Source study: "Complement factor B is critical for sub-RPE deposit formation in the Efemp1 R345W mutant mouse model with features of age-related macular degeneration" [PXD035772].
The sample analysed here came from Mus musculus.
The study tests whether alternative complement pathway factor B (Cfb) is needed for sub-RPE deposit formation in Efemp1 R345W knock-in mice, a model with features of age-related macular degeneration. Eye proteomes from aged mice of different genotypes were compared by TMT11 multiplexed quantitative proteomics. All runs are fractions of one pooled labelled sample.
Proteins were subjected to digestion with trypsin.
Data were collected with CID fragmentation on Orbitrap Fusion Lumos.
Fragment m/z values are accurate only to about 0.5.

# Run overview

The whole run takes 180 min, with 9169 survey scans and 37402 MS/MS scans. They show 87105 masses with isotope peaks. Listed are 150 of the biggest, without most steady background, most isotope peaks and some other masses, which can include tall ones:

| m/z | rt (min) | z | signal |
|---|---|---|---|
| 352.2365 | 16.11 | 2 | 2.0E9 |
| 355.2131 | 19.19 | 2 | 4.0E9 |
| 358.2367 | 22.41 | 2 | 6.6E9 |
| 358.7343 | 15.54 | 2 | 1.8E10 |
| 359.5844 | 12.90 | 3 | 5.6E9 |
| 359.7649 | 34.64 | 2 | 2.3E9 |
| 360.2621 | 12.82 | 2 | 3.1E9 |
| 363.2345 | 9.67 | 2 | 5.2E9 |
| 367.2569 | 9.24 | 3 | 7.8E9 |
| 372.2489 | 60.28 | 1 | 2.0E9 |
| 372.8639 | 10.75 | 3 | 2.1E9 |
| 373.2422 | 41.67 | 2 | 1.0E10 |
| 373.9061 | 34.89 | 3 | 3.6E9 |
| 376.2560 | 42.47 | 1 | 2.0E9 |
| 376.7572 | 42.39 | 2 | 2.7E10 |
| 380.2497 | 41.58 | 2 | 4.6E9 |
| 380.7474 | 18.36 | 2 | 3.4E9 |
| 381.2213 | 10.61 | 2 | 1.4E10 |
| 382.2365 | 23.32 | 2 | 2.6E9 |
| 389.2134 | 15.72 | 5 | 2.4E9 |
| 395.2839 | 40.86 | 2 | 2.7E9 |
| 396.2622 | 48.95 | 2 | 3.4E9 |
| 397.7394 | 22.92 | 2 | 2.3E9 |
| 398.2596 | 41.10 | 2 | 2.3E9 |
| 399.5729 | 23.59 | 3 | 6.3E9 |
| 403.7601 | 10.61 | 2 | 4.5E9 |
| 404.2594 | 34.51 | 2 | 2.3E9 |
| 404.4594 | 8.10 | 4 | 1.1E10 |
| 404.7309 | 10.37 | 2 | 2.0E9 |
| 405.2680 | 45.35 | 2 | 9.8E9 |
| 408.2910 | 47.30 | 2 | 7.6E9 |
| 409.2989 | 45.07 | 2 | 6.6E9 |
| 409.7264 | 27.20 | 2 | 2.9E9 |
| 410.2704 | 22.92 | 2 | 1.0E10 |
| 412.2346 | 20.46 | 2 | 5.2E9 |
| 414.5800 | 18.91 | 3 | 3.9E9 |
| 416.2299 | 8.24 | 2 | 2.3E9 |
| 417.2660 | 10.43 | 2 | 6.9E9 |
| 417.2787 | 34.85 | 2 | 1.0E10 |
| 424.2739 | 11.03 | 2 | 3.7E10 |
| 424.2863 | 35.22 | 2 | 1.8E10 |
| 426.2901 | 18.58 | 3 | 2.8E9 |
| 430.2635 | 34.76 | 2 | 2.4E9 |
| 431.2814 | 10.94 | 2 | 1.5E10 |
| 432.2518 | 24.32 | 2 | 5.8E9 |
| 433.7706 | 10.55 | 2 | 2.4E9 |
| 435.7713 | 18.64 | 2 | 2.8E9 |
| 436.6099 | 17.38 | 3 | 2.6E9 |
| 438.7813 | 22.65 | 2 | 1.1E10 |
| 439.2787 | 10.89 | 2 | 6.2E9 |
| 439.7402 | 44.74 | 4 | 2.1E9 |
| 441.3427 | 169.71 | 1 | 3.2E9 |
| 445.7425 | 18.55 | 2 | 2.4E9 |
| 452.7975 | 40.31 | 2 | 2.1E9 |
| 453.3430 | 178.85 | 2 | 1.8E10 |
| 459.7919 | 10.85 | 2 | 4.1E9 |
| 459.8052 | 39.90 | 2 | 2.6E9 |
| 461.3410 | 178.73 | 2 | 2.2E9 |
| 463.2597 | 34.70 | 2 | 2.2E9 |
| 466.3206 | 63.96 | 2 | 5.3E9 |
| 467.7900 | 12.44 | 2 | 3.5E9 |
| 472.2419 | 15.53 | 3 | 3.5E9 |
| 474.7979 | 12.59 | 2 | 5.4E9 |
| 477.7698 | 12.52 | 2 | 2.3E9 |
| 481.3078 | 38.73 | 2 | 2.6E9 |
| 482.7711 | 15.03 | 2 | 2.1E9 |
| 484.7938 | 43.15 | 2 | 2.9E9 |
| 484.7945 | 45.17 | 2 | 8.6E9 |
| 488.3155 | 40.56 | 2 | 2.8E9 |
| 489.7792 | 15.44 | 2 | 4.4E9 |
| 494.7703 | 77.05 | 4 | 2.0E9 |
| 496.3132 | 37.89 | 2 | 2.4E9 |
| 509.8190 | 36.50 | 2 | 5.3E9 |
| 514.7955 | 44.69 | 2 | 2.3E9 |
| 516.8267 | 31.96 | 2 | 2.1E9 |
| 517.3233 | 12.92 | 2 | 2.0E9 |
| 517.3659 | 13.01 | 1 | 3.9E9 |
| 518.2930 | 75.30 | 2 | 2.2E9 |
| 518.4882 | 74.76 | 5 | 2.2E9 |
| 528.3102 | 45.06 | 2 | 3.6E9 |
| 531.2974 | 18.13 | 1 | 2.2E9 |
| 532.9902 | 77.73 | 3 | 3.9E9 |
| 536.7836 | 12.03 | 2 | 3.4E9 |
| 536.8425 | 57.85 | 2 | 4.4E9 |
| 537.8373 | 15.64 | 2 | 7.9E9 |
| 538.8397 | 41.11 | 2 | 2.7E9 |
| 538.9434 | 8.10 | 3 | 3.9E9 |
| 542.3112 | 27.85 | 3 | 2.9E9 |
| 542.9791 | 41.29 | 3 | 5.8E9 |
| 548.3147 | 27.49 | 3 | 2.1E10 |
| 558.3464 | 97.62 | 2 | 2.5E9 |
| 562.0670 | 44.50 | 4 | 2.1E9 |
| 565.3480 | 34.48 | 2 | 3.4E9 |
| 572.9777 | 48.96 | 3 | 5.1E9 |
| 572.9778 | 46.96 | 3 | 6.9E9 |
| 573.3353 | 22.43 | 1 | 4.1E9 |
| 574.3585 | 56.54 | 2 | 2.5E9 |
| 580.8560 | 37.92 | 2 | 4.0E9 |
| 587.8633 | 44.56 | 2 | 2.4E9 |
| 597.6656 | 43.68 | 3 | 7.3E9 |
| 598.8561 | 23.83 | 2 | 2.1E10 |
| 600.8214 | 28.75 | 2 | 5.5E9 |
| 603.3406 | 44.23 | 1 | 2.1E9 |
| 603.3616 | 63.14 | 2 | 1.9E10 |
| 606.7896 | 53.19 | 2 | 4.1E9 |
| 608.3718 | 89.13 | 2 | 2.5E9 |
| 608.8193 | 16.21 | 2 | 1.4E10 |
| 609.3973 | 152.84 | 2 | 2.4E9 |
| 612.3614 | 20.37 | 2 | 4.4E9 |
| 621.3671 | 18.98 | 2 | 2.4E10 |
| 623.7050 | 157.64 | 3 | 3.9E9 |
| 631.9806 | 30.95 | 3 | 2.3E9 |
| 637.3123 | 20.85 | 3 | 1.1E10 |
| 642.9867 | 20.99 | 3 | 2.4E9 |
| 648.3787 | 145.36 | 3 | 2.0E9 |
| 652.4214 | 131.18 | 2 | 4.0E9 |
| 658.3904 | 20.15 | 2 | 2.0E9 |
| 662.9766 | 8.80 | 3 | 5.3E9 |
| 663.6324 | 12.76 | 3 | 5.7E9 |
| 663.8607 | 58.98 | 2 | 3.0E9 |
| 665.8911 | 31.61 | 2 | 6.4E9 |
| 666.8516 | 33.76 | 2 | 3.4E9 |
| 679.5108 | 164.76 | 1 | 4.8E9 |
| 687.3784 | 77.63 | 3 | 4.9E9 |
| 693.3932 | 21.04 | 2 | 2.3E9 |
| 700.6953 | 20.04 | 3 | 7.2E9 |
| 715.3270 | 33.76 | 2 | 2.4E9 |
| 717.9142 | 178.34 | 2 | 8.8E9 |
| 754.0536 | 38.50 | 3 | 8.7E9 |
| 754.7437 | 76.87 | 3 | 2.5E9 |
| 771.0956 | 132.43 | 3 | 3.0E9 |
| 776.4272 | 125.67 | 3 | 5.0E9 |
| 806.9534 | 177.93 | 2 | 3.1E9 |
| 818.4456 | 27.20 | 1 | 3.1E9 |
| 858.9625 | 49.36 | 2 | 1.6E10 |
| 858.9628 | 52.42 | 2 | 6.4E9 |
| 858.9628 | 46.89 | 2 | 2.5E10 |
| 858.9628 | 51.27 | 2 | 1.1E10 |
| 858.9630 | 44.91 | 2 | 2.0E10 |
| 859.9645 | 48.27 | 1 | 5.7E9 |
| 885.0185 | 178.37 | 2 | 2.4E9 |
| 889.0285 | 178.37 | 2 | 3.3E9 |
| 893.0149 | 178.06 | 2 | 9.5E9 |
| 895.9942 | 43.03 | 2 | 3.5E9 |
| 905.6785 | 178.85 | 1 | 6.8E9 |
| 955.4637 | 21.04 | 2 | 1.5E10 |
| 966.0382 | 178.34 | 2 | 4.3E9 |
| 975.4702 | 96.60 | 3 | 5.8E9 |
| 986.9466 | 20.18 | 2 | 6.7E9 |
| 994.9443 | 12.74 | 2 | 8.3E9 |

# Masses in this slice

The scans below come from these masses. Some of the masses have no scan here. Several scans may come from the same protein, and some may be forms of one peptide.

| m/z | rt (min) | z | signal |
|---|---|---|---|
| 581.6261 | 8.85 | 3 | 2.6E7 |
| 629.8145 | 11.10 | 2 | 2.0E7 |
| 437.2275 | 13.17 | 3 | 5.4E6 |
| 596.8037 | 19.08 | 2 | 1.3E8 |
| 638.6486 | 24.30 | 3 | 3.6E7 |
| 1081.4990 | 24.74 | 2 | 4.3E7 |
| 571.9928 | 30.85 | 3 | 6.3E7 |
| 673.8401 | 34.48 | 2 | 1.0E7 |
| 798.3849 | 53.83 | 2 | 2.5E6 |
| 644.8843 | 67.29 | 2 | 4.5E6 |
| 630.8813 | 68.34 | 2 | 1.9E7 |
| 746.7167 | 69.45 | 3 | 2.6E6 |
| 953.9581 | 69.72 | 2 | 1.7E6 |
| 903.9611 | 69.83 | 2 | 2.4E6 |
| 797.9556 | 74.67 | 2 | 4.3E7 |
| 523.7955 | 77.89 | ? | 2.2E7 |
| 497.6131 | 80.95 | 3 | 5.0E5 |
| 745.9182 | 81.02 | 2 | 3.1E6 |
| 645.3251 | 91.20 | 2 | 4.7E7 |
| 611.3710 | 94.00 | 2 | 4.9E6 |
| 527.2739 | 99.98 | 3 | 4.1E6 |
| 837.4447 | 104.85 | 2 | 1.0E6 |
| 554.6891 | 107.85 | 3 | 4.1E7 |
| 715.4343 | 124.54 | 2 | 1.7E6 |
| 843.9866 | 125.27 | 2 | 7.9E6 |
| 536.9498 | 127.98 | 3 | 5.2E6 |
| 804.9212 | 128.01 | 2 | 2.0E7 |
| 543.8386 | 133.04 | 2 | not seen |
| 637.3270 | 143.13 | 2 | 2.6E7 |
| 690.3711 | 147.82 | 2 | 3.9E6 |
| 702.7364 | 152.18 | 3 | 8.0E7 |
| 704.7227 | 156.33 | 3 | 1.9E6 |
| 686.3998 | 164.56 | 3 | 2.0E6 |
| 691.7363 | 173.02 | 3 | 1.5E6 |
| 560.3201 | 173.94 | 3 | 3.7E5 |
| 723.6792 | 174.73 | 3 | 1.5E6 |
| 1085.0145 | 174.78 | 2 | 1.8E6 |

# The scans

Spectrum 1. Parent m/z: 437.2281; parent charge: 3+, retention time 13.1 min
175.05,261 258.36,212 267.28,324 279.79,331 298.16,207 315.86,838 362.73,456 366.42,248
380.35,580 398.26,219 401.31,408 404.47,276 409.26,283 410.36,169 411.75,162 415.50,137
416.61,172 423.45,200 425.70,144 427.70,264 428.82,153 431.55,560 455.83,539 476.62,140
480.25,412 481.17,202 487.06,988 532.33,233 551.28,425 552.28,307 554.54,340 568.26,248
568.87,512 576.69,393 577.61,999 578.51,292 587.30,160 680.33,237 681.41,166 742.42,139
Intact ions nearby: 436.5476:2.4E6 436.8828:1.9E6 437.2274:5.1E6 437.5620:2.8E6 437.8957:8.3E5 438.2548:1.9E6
Explained peaks:
* 175.05 = y1
* 258.36 = b2++
* 315.86 = b3++
* 380.35 = b4++
* 398.26 = y7++
* 409.26 = y3
* 431.55 = p-H2O+++
* 476.62 = y8++
* 480.25 = y4
* 487.06 = b7++
* 551.28 = y5
* 568.26 = b8++
* 680.33 = y6
Suggested sequence: (tmt)-ERDEAAAYR (confidence 99%)

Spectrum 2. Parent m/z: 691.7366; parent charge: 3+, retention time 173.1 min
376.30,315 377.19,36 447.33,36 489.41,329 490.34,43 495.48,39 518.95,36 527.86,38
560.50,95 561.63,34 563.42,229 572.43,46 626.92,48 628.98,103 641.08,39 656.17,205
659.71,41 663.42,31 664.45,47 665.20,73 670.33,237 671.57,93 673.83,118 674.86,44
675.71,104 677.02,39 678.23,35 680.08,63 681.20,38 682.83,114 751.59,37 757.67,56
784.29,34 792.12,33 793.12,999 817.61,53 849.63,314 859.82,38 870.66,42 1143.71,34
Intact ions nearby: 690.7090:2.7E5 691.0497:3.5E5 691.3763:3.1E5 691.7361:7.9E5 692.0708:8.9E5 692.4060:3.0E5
Explained peaks:
* 376.30 = y1
* 377.19 = y1 isotope
* 489.41 = y2
* 490.34 = y2 isotope
* 527.86 = b8-H2O++
* 560.50 = y3
* 561.63 = y3 isotope
* 563.42 = b9-H2O++
* 572.43 = b9++
* 628.98 = b10++
* 793.12 = b13++
* 817.61 = y5
* 849.63 = b14++
* 870.66 = b6
* 1143.71 = b9
Suggested sequence: (tmt)-AELQAQTTALEQAIK(tmt) (confidence 99%)

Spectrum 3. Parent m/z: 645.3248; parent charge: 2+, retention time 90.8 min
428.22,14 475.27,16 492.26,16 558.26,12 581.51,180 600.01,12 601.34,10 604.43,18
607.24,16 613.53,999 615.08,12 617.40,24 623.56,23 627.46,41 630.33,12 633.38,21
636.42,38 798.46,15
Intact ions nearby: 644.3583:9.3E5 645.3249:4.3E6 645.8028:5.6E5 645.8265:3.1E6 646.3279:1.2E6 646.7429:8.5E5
Explained peaks:
* 636.42 = p-H2O++
Suggested sequence: (tmt)-M(ox)DILSYM(ox)R (confidence 60%)

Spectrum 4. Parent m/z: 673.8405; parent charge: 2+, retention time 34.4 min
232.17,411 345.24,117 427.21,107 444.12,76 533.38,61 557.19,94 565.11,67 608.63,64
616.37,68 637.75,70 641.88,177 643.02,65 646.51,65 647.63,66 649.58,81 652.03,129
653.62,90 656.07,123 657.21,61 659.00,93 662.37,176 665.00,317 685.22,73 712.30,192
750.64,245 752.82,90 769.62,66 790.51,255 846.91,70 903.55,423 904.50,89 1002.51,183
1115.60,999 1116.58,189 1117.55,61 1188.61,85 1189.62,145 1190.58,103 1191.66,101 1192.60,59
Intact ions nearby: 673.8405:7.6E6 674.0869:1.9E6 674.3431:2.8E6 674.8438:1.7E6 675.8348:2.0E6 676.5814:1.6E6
Explained peaks:
* 232.17 = y2
* 345.24 = b1
* 427.21 = y4-NH3
* 444.12 = y4
* 533.38 = b3
* 662.37 = b4
* 665.00 = p-H2O++
* 790.51 = b5
* 903.55 = b6
* 904.50 = b6 isotope
* 1002.51 = y9
* 1115.60 = b8
* 1116.58 = b8 isotope
Suggested sequence: (tmt)-DSTEQLPDGR (confidence 99%)

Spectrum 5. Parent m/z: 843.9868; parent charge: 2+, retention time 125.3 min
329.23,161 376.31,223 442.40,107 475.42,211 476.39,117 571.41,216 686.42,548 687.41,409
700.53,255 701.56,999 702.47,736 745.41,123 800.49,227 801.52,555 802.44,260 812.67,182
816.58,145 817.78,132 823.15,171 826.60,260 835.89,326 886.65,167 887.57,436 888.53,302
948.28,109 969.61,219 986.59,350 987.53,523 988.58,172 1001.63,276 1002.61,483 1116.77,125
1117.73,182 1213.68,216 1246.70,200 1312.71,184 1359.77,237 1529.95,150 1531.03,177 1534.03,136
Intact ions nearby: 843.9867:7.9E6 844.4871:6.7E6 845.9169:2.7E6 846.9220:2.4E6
Explained peaks:
* 329.23 = b1
* 376.31 = y1
* 442.40 = b2
* 475.42 = y2
* 571.41 = b3
* 686.42 = b4
* 700.53 = y4
* 801.52 = b5
* 802.44 = b5 isotope
* 835.89 = p-NH3++
* 886.65 = y6
* 969.61 = b7-H2O
* 987.53 = b7
* 988.58 = b7 isotope
* 1001.63 = y7
* 1116.77 = y8
Suggested sequence: (tmt)-VLEDN(deam)SVPQVK(tmt) (confidence 90%) / (tmt)-VLEDNSVPQ(deam)VK(tmt) (confidence 5%)

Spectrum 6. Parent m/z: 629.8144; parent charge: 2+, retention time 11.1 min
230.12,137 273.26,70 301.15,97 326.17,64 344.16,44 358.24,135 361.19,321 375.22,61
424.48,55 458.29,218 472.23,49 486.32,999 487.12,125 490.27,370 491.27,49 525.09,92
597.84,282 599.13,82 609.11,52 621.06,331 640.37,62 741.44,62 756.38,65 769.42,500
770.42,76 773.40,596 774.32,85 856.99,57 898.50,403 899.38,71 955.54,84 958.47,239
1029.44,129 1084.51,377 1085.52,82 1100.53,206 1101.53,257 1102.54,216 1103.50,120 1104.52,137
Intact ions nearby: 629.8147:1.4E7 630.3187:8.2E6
Explained peaks:
* 273.26 = a1
* 301.15 = b1
* 344.16 = y3-NH3
* 358.24 = b2
* 361.19 = y3
* 458.29 = a3
* 472.23 = y4-H2O
* 486.32 = b3
* 490.27 = y4
* 491.27 = y4 isotope
* 621.06 = p-H2O++
* 640.37 = b5
* 741.44 = a6
* 756.38 = y7-NH3
* 769.42 = b6
* 770.42 = b6 isotope
* 773.40 = y7
* 774.32 = y7 isotope
* 898.50 = b7
* 899.38 = b7 isotope
* 955.54 = b8
* 958.47 = y9
* 1084.51 = b9
* 1085.52 = b9 isotope
Suggested sequence: (tmt)-AGQPGEEGER (confidence 99%)

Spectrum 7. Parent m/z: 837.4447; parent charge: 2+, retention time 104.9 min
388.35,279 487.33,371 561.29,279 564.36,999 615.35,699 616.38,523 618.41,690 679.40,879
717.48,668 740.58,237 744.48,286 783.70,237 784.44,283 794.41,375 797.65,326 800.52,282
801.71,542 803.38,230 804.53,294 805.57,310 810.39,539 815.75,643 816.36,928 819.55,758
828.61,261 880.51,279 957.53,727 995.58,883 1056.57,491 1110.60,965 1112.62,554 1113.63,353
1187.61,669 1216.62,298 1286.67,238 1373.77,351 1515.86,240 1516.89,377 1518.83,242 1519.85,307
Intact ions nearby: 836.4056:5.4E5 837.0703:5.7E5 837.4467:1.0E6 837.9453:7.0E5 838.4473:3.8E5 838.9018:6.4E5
Explained peaks:
* 388.35 = b2
* 487.33 = b3
* 564.36 = y3
* 618.41 = b4
* 679.40 = y4
* 717.48 = b5
* 794.41 = y5
* 828.61 = p-H2O++
* 880.51 = b6
* 957.53 = y6
* 995.58 = b7
* 1056.57 = y7
* 1110.60 = b8
* 1187.61 = y8
* 1286.67 = y9
* 1373.77 = y10
Suggested sequence: (tmt)-ASVMVYDDTSK(tmt) (confidence 99%)

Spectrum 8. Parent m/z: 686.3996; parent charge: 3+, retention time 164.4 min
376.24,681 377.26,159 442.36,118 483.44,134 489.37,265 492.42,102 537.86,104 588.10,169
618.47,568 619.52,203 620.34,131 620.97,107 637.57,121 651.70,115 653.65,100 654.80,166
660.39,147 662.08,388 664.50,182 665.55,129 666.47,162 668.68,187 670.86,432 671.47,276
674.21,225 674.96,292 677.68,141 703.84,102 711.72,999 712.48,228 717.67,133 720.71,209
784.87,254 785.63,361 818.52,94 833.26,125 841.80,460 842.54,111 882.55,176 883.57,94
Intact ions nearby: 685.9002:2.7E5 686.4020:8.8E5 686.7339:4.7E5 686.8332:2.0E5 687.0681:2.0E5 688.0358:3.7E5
Explained peaks:
* 376.24 = y1
* 377.26 = y1 isotope
* 442.36 = b2
* 483.44 = b7-H2O++
* 489.37 = y2
* 492.42 = b7++
* 537.86 = y7++
* 618.47 = y3
* 619.52 = y3 isotope
* 662.08 = b10-H2O++
* 670.86 = b10++
* 711.72 = b11-H2O++
* 720.71 = b11++
* 784.87 = b12++
* 818.52 = y5
* 841.80 = b13++
* 882.55 = b6
* 883.57 = b6 isotope
Suggested sequence: (tmt)-VLDPEVTQQTVELK(tmt) (confidence 99%)

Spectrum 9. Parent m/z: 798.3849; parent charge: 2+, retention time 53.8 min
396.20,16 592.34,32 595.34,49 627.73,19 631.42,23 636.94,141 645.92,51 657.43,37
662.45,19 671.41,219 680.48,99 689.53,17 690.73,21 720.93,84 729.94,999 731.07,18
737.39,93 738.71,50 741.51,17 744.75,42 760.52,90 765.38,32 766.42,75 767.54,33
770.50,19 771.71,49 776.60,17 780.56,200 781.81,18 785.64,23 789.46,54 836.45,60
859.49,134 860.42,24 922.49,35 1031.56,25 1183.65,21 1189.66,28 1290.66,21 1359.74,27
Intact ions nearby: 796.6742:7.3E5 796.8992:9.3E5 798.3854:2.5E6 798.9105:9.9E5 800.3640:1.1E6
Explained peaks:
* 631.42 = b4
* 662.45 = y7-H2O
* 680.48 = y7
* 737.39 = y8
* 760.52 = b5
* 789.46 = p-H2O++
* 836.45 = y9
* 859.49 = b6
* 860.42 = b6 isotope
* 1031.56 = b8
* 1189.66 = b10
* 1290.66 = b11
* 1359.74 = b12-H2O
Suggested sequence: (tmt)-SQDAEVGDGTTSVT (confidence 99%)

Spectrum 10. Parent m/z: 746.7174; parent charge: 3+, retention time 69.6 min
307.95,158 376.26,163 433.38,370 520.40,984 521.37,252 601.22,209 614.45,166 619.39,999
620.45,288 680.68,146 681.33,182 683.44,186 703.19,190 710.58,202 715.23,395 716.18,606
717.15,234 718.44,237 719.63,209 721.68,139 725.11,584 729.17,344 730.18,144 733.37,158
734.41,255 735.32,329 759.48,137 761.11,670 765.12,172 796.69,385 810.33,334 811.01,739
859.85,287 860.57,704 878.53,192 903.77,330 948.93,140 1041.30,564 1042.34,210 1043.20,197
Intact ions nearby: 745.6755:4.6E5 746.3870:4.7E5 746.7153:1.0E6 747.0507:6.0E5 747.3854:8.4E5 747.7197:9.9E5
Explained peaks:
* 307.95 = b3++
* 376.26 = y1
* 433.38 = y2
* 520.40 = y3
* 521.37 = y3 isotope
* 601.22 = b11++ or y4-H2O
* 614.45 = b3
* 619.39 = y4
* 620.45 = y4 isotope
* 680.68 = b12++
* 718.44 = y5
* 761.11 = b13++
* 810.33 = b14++
* 859.85 = b15++
* 878.53 = y6
* 903.77 = b16++
* 948.93 = y17++
Suggested sequence: (tmt)-LRDEAGGGGGTC(cam)C(cam)VVSGK(tmt) (confidence 99%)

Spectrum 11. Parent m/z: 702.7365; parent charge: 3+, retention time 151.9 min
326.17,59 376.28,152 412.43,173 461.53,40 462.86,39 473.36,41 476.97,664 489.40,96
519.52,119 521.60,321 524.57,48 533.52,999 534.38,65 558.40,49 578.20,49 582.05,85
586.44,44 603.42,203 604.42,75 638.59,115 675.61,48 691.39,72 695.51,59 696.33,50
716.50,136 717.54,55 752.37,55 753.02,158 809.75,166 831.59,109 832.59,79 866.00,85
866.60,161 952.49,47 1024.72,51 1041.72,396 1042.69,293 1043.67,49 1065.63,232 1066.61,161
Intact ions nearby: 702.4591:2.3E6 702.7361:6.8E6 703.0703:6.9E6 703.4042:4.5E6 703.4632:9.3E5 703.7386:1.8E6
Explained peaks:
* 376.28 = y1
* 412.43 = b5++
* 476.97 = b6++
* 489.40 = y2
* 521.60 = y7++
* 533.52 = b7++
* 558.40 = b3
* 578.20 = y8++
* 582.05 = b8++
* 586.44 = y3-NH3
* 603.42 = y3
* 604.42 = y3 isotope
* 638.59 = b9++
* 695.51 = b4
* 716.50 = y4
* 717.54 = y4 isotope
* 752.37 = b11++
* 809.75 = b12++
* 831.59 = y5
* 866.00 = b13++
* 952.49 = b6
* 1024.72 = y7-NH3
* 1041.72 = y7
* 1042.69 = y7 isotope
* 1065.63 = b7
* 1066.61 = b7 isotope
Suggested sequence: (tmt)-AQEHQELPLDLNLK(tmt) (confidence 99%)

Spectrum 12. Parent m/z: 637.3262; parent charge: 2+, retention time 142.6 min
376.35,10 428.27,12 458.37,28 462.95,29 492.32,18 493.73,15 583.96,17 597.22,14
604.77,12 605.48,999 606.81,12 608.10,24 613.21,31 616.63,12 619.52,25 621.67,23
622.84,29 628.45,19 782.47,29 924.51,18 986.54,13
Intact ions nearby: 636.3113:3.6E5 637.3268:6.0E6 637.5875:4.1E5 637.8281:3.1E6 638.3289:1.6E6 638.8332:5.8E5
Explained peaks:
* 605.48 = b3
* 782.47 = y6
Suggested sequence: (tmt)-M(ox)DILSYMR (confidence 50%)

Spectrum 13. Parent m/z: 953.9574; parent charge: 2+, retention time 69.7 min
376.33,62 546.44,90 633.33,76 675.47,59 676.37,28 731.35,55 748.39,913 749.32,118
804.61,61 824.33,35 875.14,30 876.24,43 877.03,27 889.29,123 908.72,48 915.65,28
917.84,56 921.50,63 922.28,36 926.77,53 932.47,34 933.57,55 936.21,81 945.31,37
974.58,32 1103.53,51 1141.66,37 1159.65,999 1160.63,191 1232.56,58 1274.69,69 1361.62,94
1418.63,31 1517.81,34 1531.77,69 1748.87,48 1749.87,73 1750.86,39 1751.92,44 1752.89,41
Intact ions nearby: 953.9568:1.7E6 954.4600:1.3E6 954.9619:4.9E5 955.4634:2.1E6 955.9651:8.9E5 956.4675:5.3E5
Explained peaks:
* 376.33 = y1
* 546.44 = y3
* 633.33 = b3
* 675.47 = y4
* 676.37 = y4 isotope
* 731.35 = b4-NH3
* 748.39 = b4
* 749.32 = b4 isotope
* 804.61 = y5
* 915.65 = y6-H2O
* 933.57 = y6
* 974.58 = b6
* 1103.53 = b7
* 1141.66 = y8-H2O
* 1159.65 = y8
* 1160.63 = y8 isotope
* 1232.56 = b8
* 1274.69 = y9
* 1361.62 = b9
* 1418.63 = b10
* 1517.81 = y11
* 1531.77 = b11
Suggested sequence: (tmt)-C(cam)NEDPEEEEGLK(tmt) (confidence 99%)

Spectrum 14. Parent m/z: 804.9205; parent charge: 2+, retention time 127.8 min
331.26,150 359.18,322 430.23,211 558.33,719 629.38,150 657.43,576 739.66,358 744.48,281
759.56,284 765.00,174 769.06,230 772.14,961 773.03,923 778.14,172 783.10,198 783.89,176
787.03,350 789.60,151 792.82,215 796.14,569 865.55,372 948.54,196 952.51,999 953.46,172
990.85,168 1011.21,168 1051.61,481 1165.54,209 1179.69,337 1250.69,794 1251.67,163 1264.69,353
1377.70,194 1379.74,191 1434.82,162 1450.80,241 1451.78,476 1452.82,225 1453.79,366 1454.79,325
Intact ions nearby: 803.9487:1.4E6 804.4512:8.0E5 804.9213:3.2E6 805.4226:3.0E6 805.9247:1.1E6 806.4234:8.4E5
Explained peaks:
* 331.26 = a1
* 359.18 = b1
* 430.23 = b2
* 558.33 = b3
* 629.38 = a4
* 657.43 = b4
* 744.48 = b5
* 796.14 = p-H2O++
* 865.55 = y8
* 948.54 = b7
* 952.51 = y9
* 953.46 = y9 isotope
* 1051.61 = y10
* 1165.54 = b9
* 1179.69 = y11
* 1250.69 = y12
* 1251.67 = y12 isotope
* 1264.69 = b10
* 1377.70 = b11
* 1434.82 = b12
Suggested sequence: (tmt)-EAQVSGFC(cam)GVLGR (confidence 99%)

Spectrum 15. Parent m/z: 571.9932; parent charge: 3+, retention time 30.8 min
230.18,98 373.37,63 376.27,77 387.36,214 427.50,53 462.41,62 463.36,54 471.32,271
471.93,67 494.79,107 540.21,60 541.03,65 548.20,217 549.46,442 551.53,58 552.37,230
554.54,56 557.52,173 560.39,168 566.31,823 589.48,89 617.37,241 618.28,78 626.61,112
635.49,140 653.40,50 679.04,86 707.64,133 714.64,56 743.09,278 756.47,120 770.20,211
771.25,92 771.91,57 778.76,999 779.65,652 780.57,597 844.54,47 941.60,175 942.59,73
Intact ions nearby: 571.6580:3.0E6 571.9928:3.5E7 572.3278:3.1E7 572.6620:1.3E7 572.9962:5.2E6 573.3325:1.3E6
Explained peaks:
* 376.27 = y1
* 387.36 = b5++
* 462.41 = y8-H2O++
* 471.32 = y8++
* 549.46 = y9++
* 554.54 = b9-H2O++
* 566.31 = p-H2O+++
* 589.48 = y4
* 617.37 = b4
* 618.28 = b4 isotope
* 707.64 = y12++
* 756.47 = b5-NH3
* 844.54 = y7
* 941.60 = y8
* 942.59 = y8 isotope
Suggested sequence: (tmt)-ASNDRPPGTGGVK(tmt) (confidence 98%)

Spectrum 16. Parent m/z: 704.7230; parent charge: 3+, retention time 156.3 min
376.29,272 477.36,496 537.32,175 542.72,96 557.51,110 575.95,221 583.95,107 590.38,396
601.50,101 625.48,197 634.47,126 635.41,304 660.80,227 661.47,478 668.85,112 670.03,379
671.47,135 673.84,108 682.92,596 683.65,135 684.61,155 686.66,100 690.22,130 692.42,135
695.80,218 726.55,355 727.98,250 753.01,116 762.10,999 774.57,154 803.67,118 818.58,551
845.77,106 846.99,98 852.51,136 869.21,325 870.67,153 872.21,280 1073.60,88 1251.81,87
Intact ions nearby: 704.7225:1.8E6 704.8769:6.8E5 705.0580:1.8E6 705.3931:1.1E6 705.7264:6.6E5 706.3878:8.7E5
Explained peaks:
* 376.29 = y1
* 477.36 = y2
* 575.95 = y9++
* 583.95 = b8++
* 590.38 = y3
* 601.50 = b3
* 625.48 = b9-H2O++
* 634.47 = b9++
* 660.80 = b10-H2O++
* 661.47 = y4
* 670.03 = b10++
* 682.92 = y11++
* 726.55 = b11++
* 753.01 = b12-H2O++
* 762.10 = b12++
* 774.57 = y5
* 818.58 = b13++
* 869.21 = b14++
Suggested sequence: (tmt)-YAHM(ox)VN(deam)GFTALALTK(tmt) (confidence 95%)

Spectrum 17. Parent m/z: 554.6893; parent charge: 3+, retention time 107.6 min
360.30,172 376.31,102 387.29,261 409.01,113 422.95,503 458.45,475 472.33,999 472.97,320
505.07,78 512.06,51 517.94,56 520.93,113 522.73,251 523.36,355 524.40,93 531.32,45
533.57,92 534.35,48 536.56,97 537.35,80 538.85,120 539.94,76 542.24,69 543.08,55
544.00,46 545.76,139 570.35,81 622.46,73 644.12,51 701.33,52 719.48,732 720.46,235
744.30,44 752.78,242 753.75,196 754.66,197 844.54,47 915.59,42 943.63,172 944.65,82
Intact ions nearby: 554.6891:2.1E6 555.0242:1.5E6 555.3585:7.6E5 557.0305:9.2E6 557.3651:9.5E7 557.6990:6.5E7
Explained peaks:
* 360.30 = y4++
* 376.31 = y1
* 387.29 = b3++
* 422.95 = b4++
* 472.33 = b5++
* 520.93 = b6++
* 523.36 = y2
* 524.40 = y2 isotope
* 570.35 = b7++
* 622.46 = y3
* 644.12 = b8++
* 719.48 = y4
* 720.46 = y4 isotope
* 844.54 = b4
* 943.63 = b5
* 944.65 = b5 isotope
Suggested sequence: (tmt)-K(tmt)GEAVPVFK(tmt) (confidence 99%)

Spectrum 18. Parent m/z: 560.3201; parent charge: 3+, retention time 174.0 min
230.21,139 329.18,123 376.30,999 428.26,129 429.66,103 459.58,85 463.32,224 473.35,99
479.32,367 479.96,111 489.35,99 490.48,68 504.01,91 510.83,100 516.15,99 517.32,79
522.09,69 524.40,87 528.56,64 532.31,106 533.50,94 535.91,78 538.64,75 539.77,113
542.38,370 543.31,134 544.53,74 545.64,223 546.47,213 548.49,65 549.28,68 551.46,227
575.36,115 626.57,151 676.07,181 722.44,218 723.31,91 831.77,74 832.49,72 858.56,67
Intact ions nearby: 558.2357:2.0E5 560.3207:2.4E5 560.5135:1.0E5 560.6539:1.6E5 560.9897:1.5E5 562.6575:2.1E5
Explained peaks:
* 329.18 = y3
* 428.26 = y4
* 429.66 = b7++
* 479.32 = b8++
* 489.35 = b3
* 504.01 = y9++
* 539.77 = y10++
* 575.36 = y5
* 626.57 = b10++
* 676.07 = b11++
* 722.44 = y6
* 723.31 = y6 isotope
* 858.56 = b7
Suggested sequence: (tmt)-TSALAGQVFFVPGR (confidence 90%)

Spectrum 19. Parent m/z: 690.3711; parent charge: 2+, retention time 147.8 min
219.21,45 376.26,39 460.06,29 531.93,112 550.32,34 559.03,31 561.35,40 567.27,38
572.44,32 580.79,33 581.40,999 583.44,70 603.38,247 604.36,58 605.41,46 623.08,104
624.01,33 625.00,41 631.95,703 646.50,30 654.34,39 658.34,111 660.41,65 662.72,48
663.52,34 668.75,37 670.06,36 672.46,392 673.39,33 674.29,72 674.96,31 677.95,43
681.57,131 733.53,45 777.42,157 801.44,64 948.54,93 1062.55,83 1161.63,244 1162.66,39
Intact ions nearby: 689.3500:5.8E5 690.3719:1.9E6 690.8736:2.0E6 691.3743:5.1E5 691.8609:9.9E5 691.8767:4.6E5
Explained peaks:
* 219.21 = y2
* 561.35 = y5-H2O
* 603.38 = b5
* 604.36 = b5 isotope
* 681.57 = p-H2O++
* 777.42 = y7
* 801.44 = b7
* 948.54 = b8
* 1062.55 = b9
* 1161.63 = b10
* 1162.66 = b10 isotope
Suggested sequence: (tmt)-STGGAPTFNVTV (confidence 99%)

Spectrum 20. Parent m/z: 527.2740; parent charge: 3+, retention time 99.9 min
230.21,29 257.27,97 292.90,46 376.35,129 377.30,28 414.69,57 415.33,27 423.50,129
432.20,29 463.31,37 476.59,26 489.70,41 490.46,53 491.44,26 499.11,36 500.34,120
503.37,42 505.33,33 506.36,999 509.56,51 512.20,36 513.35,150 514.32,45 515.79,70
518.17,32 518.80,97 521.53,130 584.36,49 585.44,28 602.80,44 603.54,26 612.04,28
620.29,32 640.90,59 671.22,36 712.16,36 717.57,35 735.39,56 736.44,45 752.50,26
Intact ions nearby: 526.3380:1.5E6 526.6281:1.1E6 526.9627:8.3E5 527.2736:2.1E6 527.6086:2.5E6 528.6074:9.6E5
Explained peaks:
* 257.27 = y2++
* 376.35 = y1
* 377.30 = y1 isotope
* 423.50 = y5++
* 513.35 = y2
* 514.32 = y2 isotope
* 521.53 = p-H2O+++
* 584.36 = y3
* 602.80 = b8++
* 620.29 = b3
* 735.39 = b4
Suggested sequence: (tmt)-GWM(ox)DW(kyn)AAHK(tmt) (confidence 85%)

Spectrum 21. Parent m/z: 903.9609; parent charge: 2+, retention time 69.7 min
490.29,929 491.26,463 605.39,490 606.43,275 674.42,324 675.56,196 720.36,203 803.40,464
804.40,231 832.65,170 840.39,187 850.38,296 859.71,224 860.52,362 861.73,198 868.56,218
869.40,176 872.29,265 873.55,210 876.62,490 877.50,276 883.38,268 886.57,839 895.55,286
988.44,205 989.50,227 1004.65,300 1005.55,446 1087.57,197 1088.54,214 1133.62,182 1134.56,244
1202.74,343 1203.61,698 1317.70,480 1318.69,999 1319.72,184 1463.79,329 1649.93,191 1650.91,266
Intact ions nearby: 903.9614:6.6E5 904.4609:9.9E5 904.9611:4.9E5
Explained peaks:
* 490.29 = y3
* 605.39 = y4
* 674.42 = b4
* 720.36 = y5
* 803.40 = b5
* 804.40 = b5 isotope
* 860.52 = b6
* 988.44 = b7
* 1004.65 = y8
* 1087.57 = b8
* 1133.62 = y9
* 1202.74 = b9
* 1317.70 = b10
Suggested sequence: (tmt)-DSLEEGQVDDGGK(tmt) (confidence 99%)

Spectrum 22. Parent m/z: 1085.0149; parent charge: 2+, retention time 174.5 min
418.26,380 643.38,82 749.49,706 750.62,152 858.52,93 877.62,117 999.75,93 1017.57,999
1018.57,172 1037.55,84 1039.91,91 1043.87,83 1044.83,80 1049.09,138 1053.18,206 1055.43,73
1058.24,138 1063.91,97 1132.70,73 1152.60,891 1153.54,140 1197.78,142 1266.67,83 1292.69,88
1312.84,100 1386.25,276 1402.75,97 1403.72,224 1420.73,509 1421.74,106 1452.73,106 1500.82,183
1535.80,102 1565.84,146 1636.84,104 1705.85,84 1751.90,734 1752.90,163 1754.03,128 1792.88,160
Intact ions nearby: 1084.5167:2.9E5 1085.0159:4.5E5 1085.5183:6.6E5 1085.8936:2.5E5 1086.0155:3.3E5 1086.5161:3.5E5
Explained peaks:
* 418.26 = y4
* 749.49 = b5
* 750.62 = b5 isotope
* 877.62 = b6
* 1017.57 = y10
* 1018.57 = y10 isotope
* 1037.55 = b7
* 1132.70 = y11
* 1152.60 = b8
* 1153.54 = b8 isotope
* 1266.67 = b10
* 1292.69 = y12
* 1402.75 = y13-H2O
* 1403.72 = y13-NH3
* 1420.73 = y13
* 1421.74 = y13 isotope
* 1452.73 = b11
* 1535.80 = y14
* 1565.84 = b12
* 1636.84 = b13
* 1705.85 = y16
* 1751.90 = b14
* 1752.90 = b14 isotope
* 1792.88 = y17
Suggested sequence: (tmt)-FSGLDQC(cam)DGGWLADGSVR (confidence 99%)

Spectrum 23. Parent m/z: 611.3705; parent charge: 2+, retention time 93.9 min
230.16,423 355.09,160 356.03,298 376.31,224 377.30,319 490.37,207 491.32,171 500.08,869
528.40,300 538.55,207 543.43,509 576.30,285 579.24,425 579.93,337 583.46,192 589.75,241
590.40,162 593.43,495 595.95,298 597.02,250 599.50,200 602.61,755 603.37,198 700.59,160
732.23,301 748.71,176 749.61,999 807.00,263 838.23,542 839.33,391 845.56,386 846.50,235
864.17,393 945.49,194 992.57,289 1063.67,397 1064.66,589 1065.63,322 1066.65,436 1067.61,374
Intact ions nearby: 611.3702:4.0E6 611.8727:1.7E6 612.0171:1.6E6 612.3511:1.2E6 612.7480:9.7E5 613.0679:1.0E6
Explained peaks:
* 376.31 = y1
* 377.30 = b1
* 490.37 = y2
* 602.61 = p-H2O++
* 845.56 = y6
Suggested sequence: (tmt)-FGGLQNK(tmt) (confidence 45%)

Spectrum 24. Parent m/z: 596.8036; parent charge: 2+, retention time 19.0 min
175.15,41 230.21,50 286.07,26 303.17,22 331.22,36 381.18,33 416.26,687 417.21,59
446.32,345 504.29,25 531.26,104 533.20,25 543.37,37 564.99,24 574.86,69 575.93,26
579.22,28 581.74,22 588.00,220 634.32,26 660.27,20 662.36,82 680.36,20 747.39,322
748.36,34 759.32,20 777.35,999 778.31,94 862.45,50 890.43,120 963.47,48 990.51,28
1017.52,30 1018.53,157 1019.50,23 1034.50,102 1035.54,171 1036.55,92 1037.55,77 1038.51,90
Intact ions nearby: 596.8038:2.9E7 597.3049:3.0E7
Explained peaks:
* 175.15 = y1
* 331.22 = b1
* 416.26 = y3
* 417.21 = y3 isotope
* 446.32 = b2
* 531.26 = y4
* 533.20 = b3
* 588.00 = p-H2O++
* 634.32 = a4
* 660.27 = y5
* 662.36 = b4
* 747.39 = y6
* 748.36 = y6 isotope
* 759.32 = b5-H2O
* 777.35 = b5
* 778.31 = b5 isotope
* 890.43 = b6
* 990.51 = a7
* 1018.53 = b7
* 1019.50 = b7 isotope
Suggested sequence: (tmt)-TDSEDLQR (confidence 99%)

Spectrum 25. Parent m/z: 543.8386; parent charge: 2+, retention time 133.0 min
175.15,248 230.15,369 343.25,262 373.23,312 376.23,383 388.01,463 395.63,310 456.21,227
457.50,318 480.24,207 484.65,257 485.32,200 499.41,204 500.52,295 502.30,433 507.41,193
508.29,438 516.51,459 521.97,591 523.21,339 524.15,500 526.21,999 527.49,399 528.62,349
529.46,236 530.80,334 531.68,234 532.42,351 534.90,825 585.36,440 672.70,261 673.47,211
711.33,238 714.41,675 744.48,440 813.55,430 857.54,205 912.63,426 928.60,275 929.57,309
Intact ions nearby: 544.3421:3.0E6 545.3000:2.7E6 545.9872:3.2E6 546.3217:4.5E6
Explained peaks:
* 175.15 = y1
* 343.25 = b1
* 373.23 = y3
* 456.21 = b2
* 485.32 = y4-NH3
* 502.30 = y4
* 534.90 = p-H2O++
* 585.36 = b3
* 714.41 = b4
* 744.48 = y6
* 813.55 = b5
* 912.63 = b6
Suggested sequence: (tmt)-ILEEVVR (confidence 99%)

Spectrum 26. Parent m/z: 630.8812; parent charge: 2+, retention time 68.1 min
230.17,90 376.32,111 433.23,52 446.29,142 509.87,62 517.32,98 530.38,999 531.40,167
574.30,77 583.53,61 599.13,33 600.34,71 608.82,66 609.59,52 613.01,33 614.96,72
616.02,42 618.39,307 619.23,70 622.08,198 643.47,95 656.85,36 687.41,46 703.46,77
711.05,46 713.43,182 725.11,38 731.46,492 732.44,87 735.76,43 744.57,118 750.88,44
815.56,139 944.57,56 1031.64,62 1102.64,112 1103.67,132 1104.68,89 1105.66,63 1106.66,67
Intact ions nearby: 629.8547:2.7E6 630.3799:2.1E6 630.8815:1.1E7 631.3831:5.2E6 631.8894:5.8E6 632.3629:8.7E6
Explained peaks:
* 376.32 = y1
* 433.23 = y2
* 446.29 = b2
* 517.32 = b3
* 530.38 = y3
* 531.40 = y3 isotope
* 600.34 = b4-H2O
* 618.39 = b4
* 619.23 = b4 isotope
* 622.08 = p-H2O++
* 643.47 = y4
* 703.46 = a5
* 713.43 = b5-H2O
* 731.46 = b5
* 732.44 = b5 isotope
* 744.57 = y5
* 815.56 = y6
* 944.57 = y7
Suggested sequence: (tmt)-SEATIPGK(tmt) (confidence 99%)

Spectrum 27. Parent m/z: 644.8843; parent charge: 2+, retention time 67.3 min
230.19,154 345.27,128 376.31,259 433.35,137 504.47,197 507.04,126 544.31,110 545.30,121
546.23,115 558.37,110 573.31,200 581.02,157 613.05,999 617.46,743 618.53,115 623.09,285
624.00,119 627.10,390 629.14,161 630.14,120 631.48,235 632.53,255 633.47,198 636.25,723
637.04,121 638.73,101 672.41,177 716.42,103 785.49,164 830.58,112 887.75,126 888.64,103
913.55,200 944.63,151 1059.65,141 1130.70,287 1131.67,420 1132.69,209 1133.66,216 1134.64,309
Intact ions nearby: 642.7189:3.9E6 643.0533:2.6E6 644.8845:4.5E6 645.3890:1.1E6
Explained peaks:
* 345.27 = b1
* 376.31 = y1
* 504.47 = y2
* 545.30 = a3
* 573.31 = b3
* 617.46 = y3
* 618.53 = y3 isotope
* 636.25 = p-H2O++
* 672.41 = b4
* 716.42 = y4
* 785.49 = b5
* 830.58 = y5
* 913.55 = b6
* 944.63 = y6
Suggested sequence: (tmt)-DNNVLQK(tmt) (confidence 90%)

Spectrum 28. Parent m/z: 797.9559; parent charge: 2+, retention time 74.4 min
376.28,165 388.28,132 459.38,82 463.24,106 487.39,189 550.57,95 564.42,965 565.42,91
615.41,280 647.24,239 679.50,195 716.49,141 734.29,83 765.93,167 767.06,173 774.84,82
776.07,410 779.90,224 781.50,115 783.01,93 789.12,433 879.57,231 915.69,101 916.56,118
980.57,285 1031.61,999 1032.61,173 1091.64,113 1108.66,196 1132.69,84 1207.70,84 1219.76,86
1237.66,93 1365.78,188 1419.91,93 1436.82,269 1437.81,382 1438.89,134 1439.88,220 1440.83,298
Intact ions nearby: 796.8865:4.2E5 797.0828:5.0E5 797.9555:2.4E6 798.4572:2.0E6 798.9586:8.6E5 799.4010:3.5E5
Explained peaks:
* 376.28 = y1
* 388.28 = b2
* 459.38 = a3
* 463.24 = y2
* 487.39 = b3
* 564.42 = y3
* 565.42 = y3 isotope
* 615.41 = b4
* 679.50 = y4
* 716.49 = b5
* 789.12 = p-H2O++
* 879.57 = y6
* 916.56 = b7
* 980.57 = y7
* 1031.61 = b8
* 1032.61 = b8 isotope
* 1091.64 = y8-NH3
* 1108.66 = y8
* 1132.69 = b9
* 1207.70 = y9
* 1219.76 = b10
Suggested sequence: (tmt)-GTVQTSLDTSK(tmt) (confidence 99%)

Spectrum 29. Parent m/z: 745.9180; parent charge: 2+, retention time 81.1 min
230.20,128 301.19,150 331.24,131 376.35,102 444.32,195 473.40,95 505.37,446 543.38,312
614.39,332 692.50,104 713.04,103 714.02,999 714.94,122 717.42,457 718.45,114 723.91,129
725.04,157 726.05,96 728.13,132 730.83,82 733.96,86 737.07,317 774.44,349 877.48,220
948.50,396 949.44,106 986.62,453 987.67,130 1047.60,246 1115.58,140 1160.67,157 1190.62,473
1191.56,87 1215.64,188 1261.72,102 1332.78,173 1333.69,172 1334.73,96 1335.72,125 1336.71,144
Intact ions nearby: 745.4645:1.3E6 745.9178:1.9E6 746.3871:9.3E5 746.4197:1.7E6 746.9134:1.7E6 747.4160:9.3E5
Explained peaks:
* 331.24 = b1
* 376.35 = y1
* 444.32 = b2
* 505.37 = y2
* 543.38 = b3
* 614.39 = b4
* 717.42 = y4
* 718.45 = y4 isotope
* 737.07 = p-H2O++
* 774.44 = b5
* 877.48 = y5
* 948.50 = y6
* 949.44 = y6 isotope
* 986.62 = b7
* 987.67 = b7 isotope
* 1047.60 = y7
* 1115.58 = b8
* 1160.67 = y8
Suggested sequence: (tmt)-TIVAC(cam)PDEK(tmt) (confidence 99%)

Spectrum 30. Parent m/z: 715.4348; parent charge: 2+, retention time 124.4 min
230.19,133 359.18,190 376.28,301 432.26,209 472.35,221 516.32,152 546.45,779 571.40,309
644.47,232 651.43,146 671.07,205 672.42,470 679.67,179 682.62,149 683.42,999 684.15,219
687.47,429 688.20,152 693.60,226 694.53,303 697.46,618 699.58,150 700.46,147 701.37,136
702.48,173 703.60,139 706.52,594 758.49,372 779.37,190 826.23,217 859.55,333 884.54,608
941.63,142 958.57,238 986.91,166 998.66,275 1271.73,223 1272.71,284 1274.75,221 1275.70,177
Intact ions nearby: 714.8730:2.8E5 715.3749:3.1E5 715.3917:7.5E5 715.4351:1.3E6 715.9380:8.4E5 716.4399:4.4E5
Explained peaks:
* 359.18 = b1
* 376.28 = y1
* 472.35 = b2
* 546.45 = y3
* 571.40 = b3
* 644.47 = a4 or y4-NH3
* 672.42 = b4
* 706.52 = p-H2O++
* 758.49 = y5
* 859.55 = y6
* 884.54 = b6
* 941.63 = b7
* 958.57 = y7
Suggested sequence: (tmt)-EIVTPDGLK(tmt) (confidence 99%)

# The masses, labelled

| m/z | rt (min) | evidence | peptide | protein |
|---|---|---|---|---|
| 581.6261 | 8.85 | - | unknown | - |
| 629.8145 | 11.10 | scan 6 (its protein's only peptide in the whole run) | (tmt)-AGQPGEEGER | Col5a3 (rests on one peptide) |
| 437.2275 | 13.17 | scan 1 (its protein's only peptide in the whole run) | (tmt)-ERDEAAAYR | Apba1 (rests on one peptide) |
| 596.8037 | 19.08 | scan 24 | (tmt)-TDSEDLQR | Prepl |
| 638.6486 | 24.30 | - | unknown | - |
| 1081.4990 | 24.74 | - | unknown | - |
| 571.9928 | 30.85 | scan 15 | (tmt)-ASNDRPPGTGGVK(tmt) | Adss1 |
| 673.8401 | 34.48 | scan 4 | (tmt)-DSTEQLPDGR | Magi3 |
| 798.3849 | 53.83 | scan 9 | (tmt)-SQDAEVGDGTTSVT | Cct7 |
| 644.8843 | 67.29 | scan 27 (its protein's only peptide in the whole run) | (tmt)-DNNVLQK(tmt) | Mtnd4 (rests on one peptide) |
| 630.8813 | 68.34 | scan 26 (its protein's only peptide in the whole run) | (tmt)-SEATIPGK(tmt) | D8Ertd738e (rests on one peptide) |
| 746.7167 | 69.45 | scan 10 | (tmt)-LRDEAGGGGGTC(cam)C(cam)VVSGK(tmt) | Magi3 |
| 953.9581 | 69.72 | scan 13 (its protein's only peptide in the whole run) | (tmt)-C(cam)NEDPEEEEGLK(tmt) | Scn7a (rests on one peptide) |
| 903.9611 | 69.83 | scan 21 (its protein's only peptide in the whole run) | (tmt)-DSLEEGQVDDGGK(tmt) | Tmcc1 (rests on one peptide) |
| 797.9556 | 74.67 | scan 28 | (tmt)-GTVQTSLDTSK(tmt) | Plin4 |
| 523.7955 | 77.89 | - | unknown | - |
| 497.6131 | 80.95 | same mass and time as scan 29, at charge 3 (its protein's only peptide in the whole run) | (tmt)-TIVAC(cam)PDEK(tmt) | Abca9 (rests on one peptide) |
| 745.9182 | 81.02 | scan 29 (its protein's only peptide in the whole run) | (tmt)-TIVAC(cam)PDEK(tmt) | Abca9 (rests on one peptide) |
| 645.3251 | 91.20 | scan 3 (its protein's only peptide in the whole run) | (tmt)-M(ox)DILSYM(ox)R (uncertain) | Gpx3, if the peptide is right (rests on one peptide) |
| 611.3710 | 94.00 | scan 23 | (tmt)-FGGLQNK(tmt) (only a guess) | Smchd1, if the peptide is right |
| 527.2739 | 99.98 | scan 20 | (tmt)-GWM(ox)DW(kyn)AAHK(tmt) | Ndrg2 |
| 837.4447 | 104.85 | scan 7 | (tmt)-ASVMVYDDTSK(tmt) | Evl |
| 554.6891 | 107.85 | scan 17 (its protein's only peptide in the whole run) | (tmt)-K(tmt)GEAVPVFK(tmt) | Bbs7 (rests on one peptide) |
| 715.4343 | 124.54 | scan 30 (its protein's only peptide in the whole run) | (tmt)-EIVTPDGLK(tmt) | Shprh (rests on one peptide) |
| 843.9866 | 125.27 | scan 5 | (tmt)-VLEDN(deam)SVPQVK(tmt) (site uncertain) | Pdhb |
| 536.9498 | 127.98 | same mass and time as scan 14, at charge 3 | (tmt)-EAQVSGFC(cam)GVLGR | Gucy2e |
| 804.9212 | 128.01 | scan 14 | (tmt)-EAQVSGFC(cam)GVLGR | Gucy2e |
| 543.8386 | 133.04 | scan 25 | (tmt)-ILEEVVR | Evl (or a close relative) |
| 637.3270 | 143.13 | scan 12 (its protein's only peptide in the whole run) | (tmt)-M(ox)DILSYMR (only a guess) | Gpx3, if the peptide is right (rests on one peptide) |
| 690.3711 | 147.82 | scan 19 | (tmt)-STGGAPTFNVTV | Pfn1 |
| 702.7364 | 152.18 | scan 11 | (tmt)-AQEHQELPLDLNLK(tmt) | Gucy2e |
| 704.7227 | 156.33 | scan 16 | (tmt)-YAHM(ox)VN(deam)GFTALALTK(tmt) | Adss1 |
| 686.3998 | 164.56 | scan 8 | (tmt)-VLDPEVTQQTVELK(tmt) | Ift20 |
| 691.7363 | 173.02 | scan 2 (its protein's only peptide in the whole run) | (tmt)-AELQAQTTALEQAIK(tmt) | Bfsp1 (rests on one peptide) |
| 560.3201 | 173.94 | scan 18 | (tmt)-TSALAGQVFFVPGR | Hapln2 |
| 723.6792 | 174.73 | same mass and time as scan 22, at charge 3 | (tmt)-FSGLDQC(cam)DGGWLADGSVR | Hapln2 |
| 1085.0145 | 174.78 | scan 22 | (tmt)-FSGLDQC(cam)DGGWLADGSVR | Hapln2 |

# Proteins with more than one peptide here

- Scans 4 and 10: 2 peptides of Membrane-associated guanylate kinase, WW and PDZ domain-containing protein 3 (Magi3, Q9EQJ9). These scans cover residues 48-65 and 1320-1329 of its 1476 residues.
- Scans 7 and 25: 2 peptides of Ena/VASP-like protein (Evl, P70429). These scans cover residues 11-21 and 385-391 of its 414 residues. 1 of the peptides could also come from a close relative.
- Scans 11 and 14: 2 peptides of Retinal guanylyl cyclase 1 (Gucy2e, P52785). These scans cover residues 331-344 and 387-399 of its 1108 residues.
- Scans 15 and 16: 2 peptides of Adenylosuccinate synthetase isozyme 1 (Adss1, P28650). These scans cover residues 6-18 and 349-363 of its 457 residues.
- Scans 18 and 22: 2 peptides of Hyaluronan and proteoglycan link protein 2 (Hapln2, Q9ESM3). These scans cover residues 243-256 and 285-302 of its 341 residues.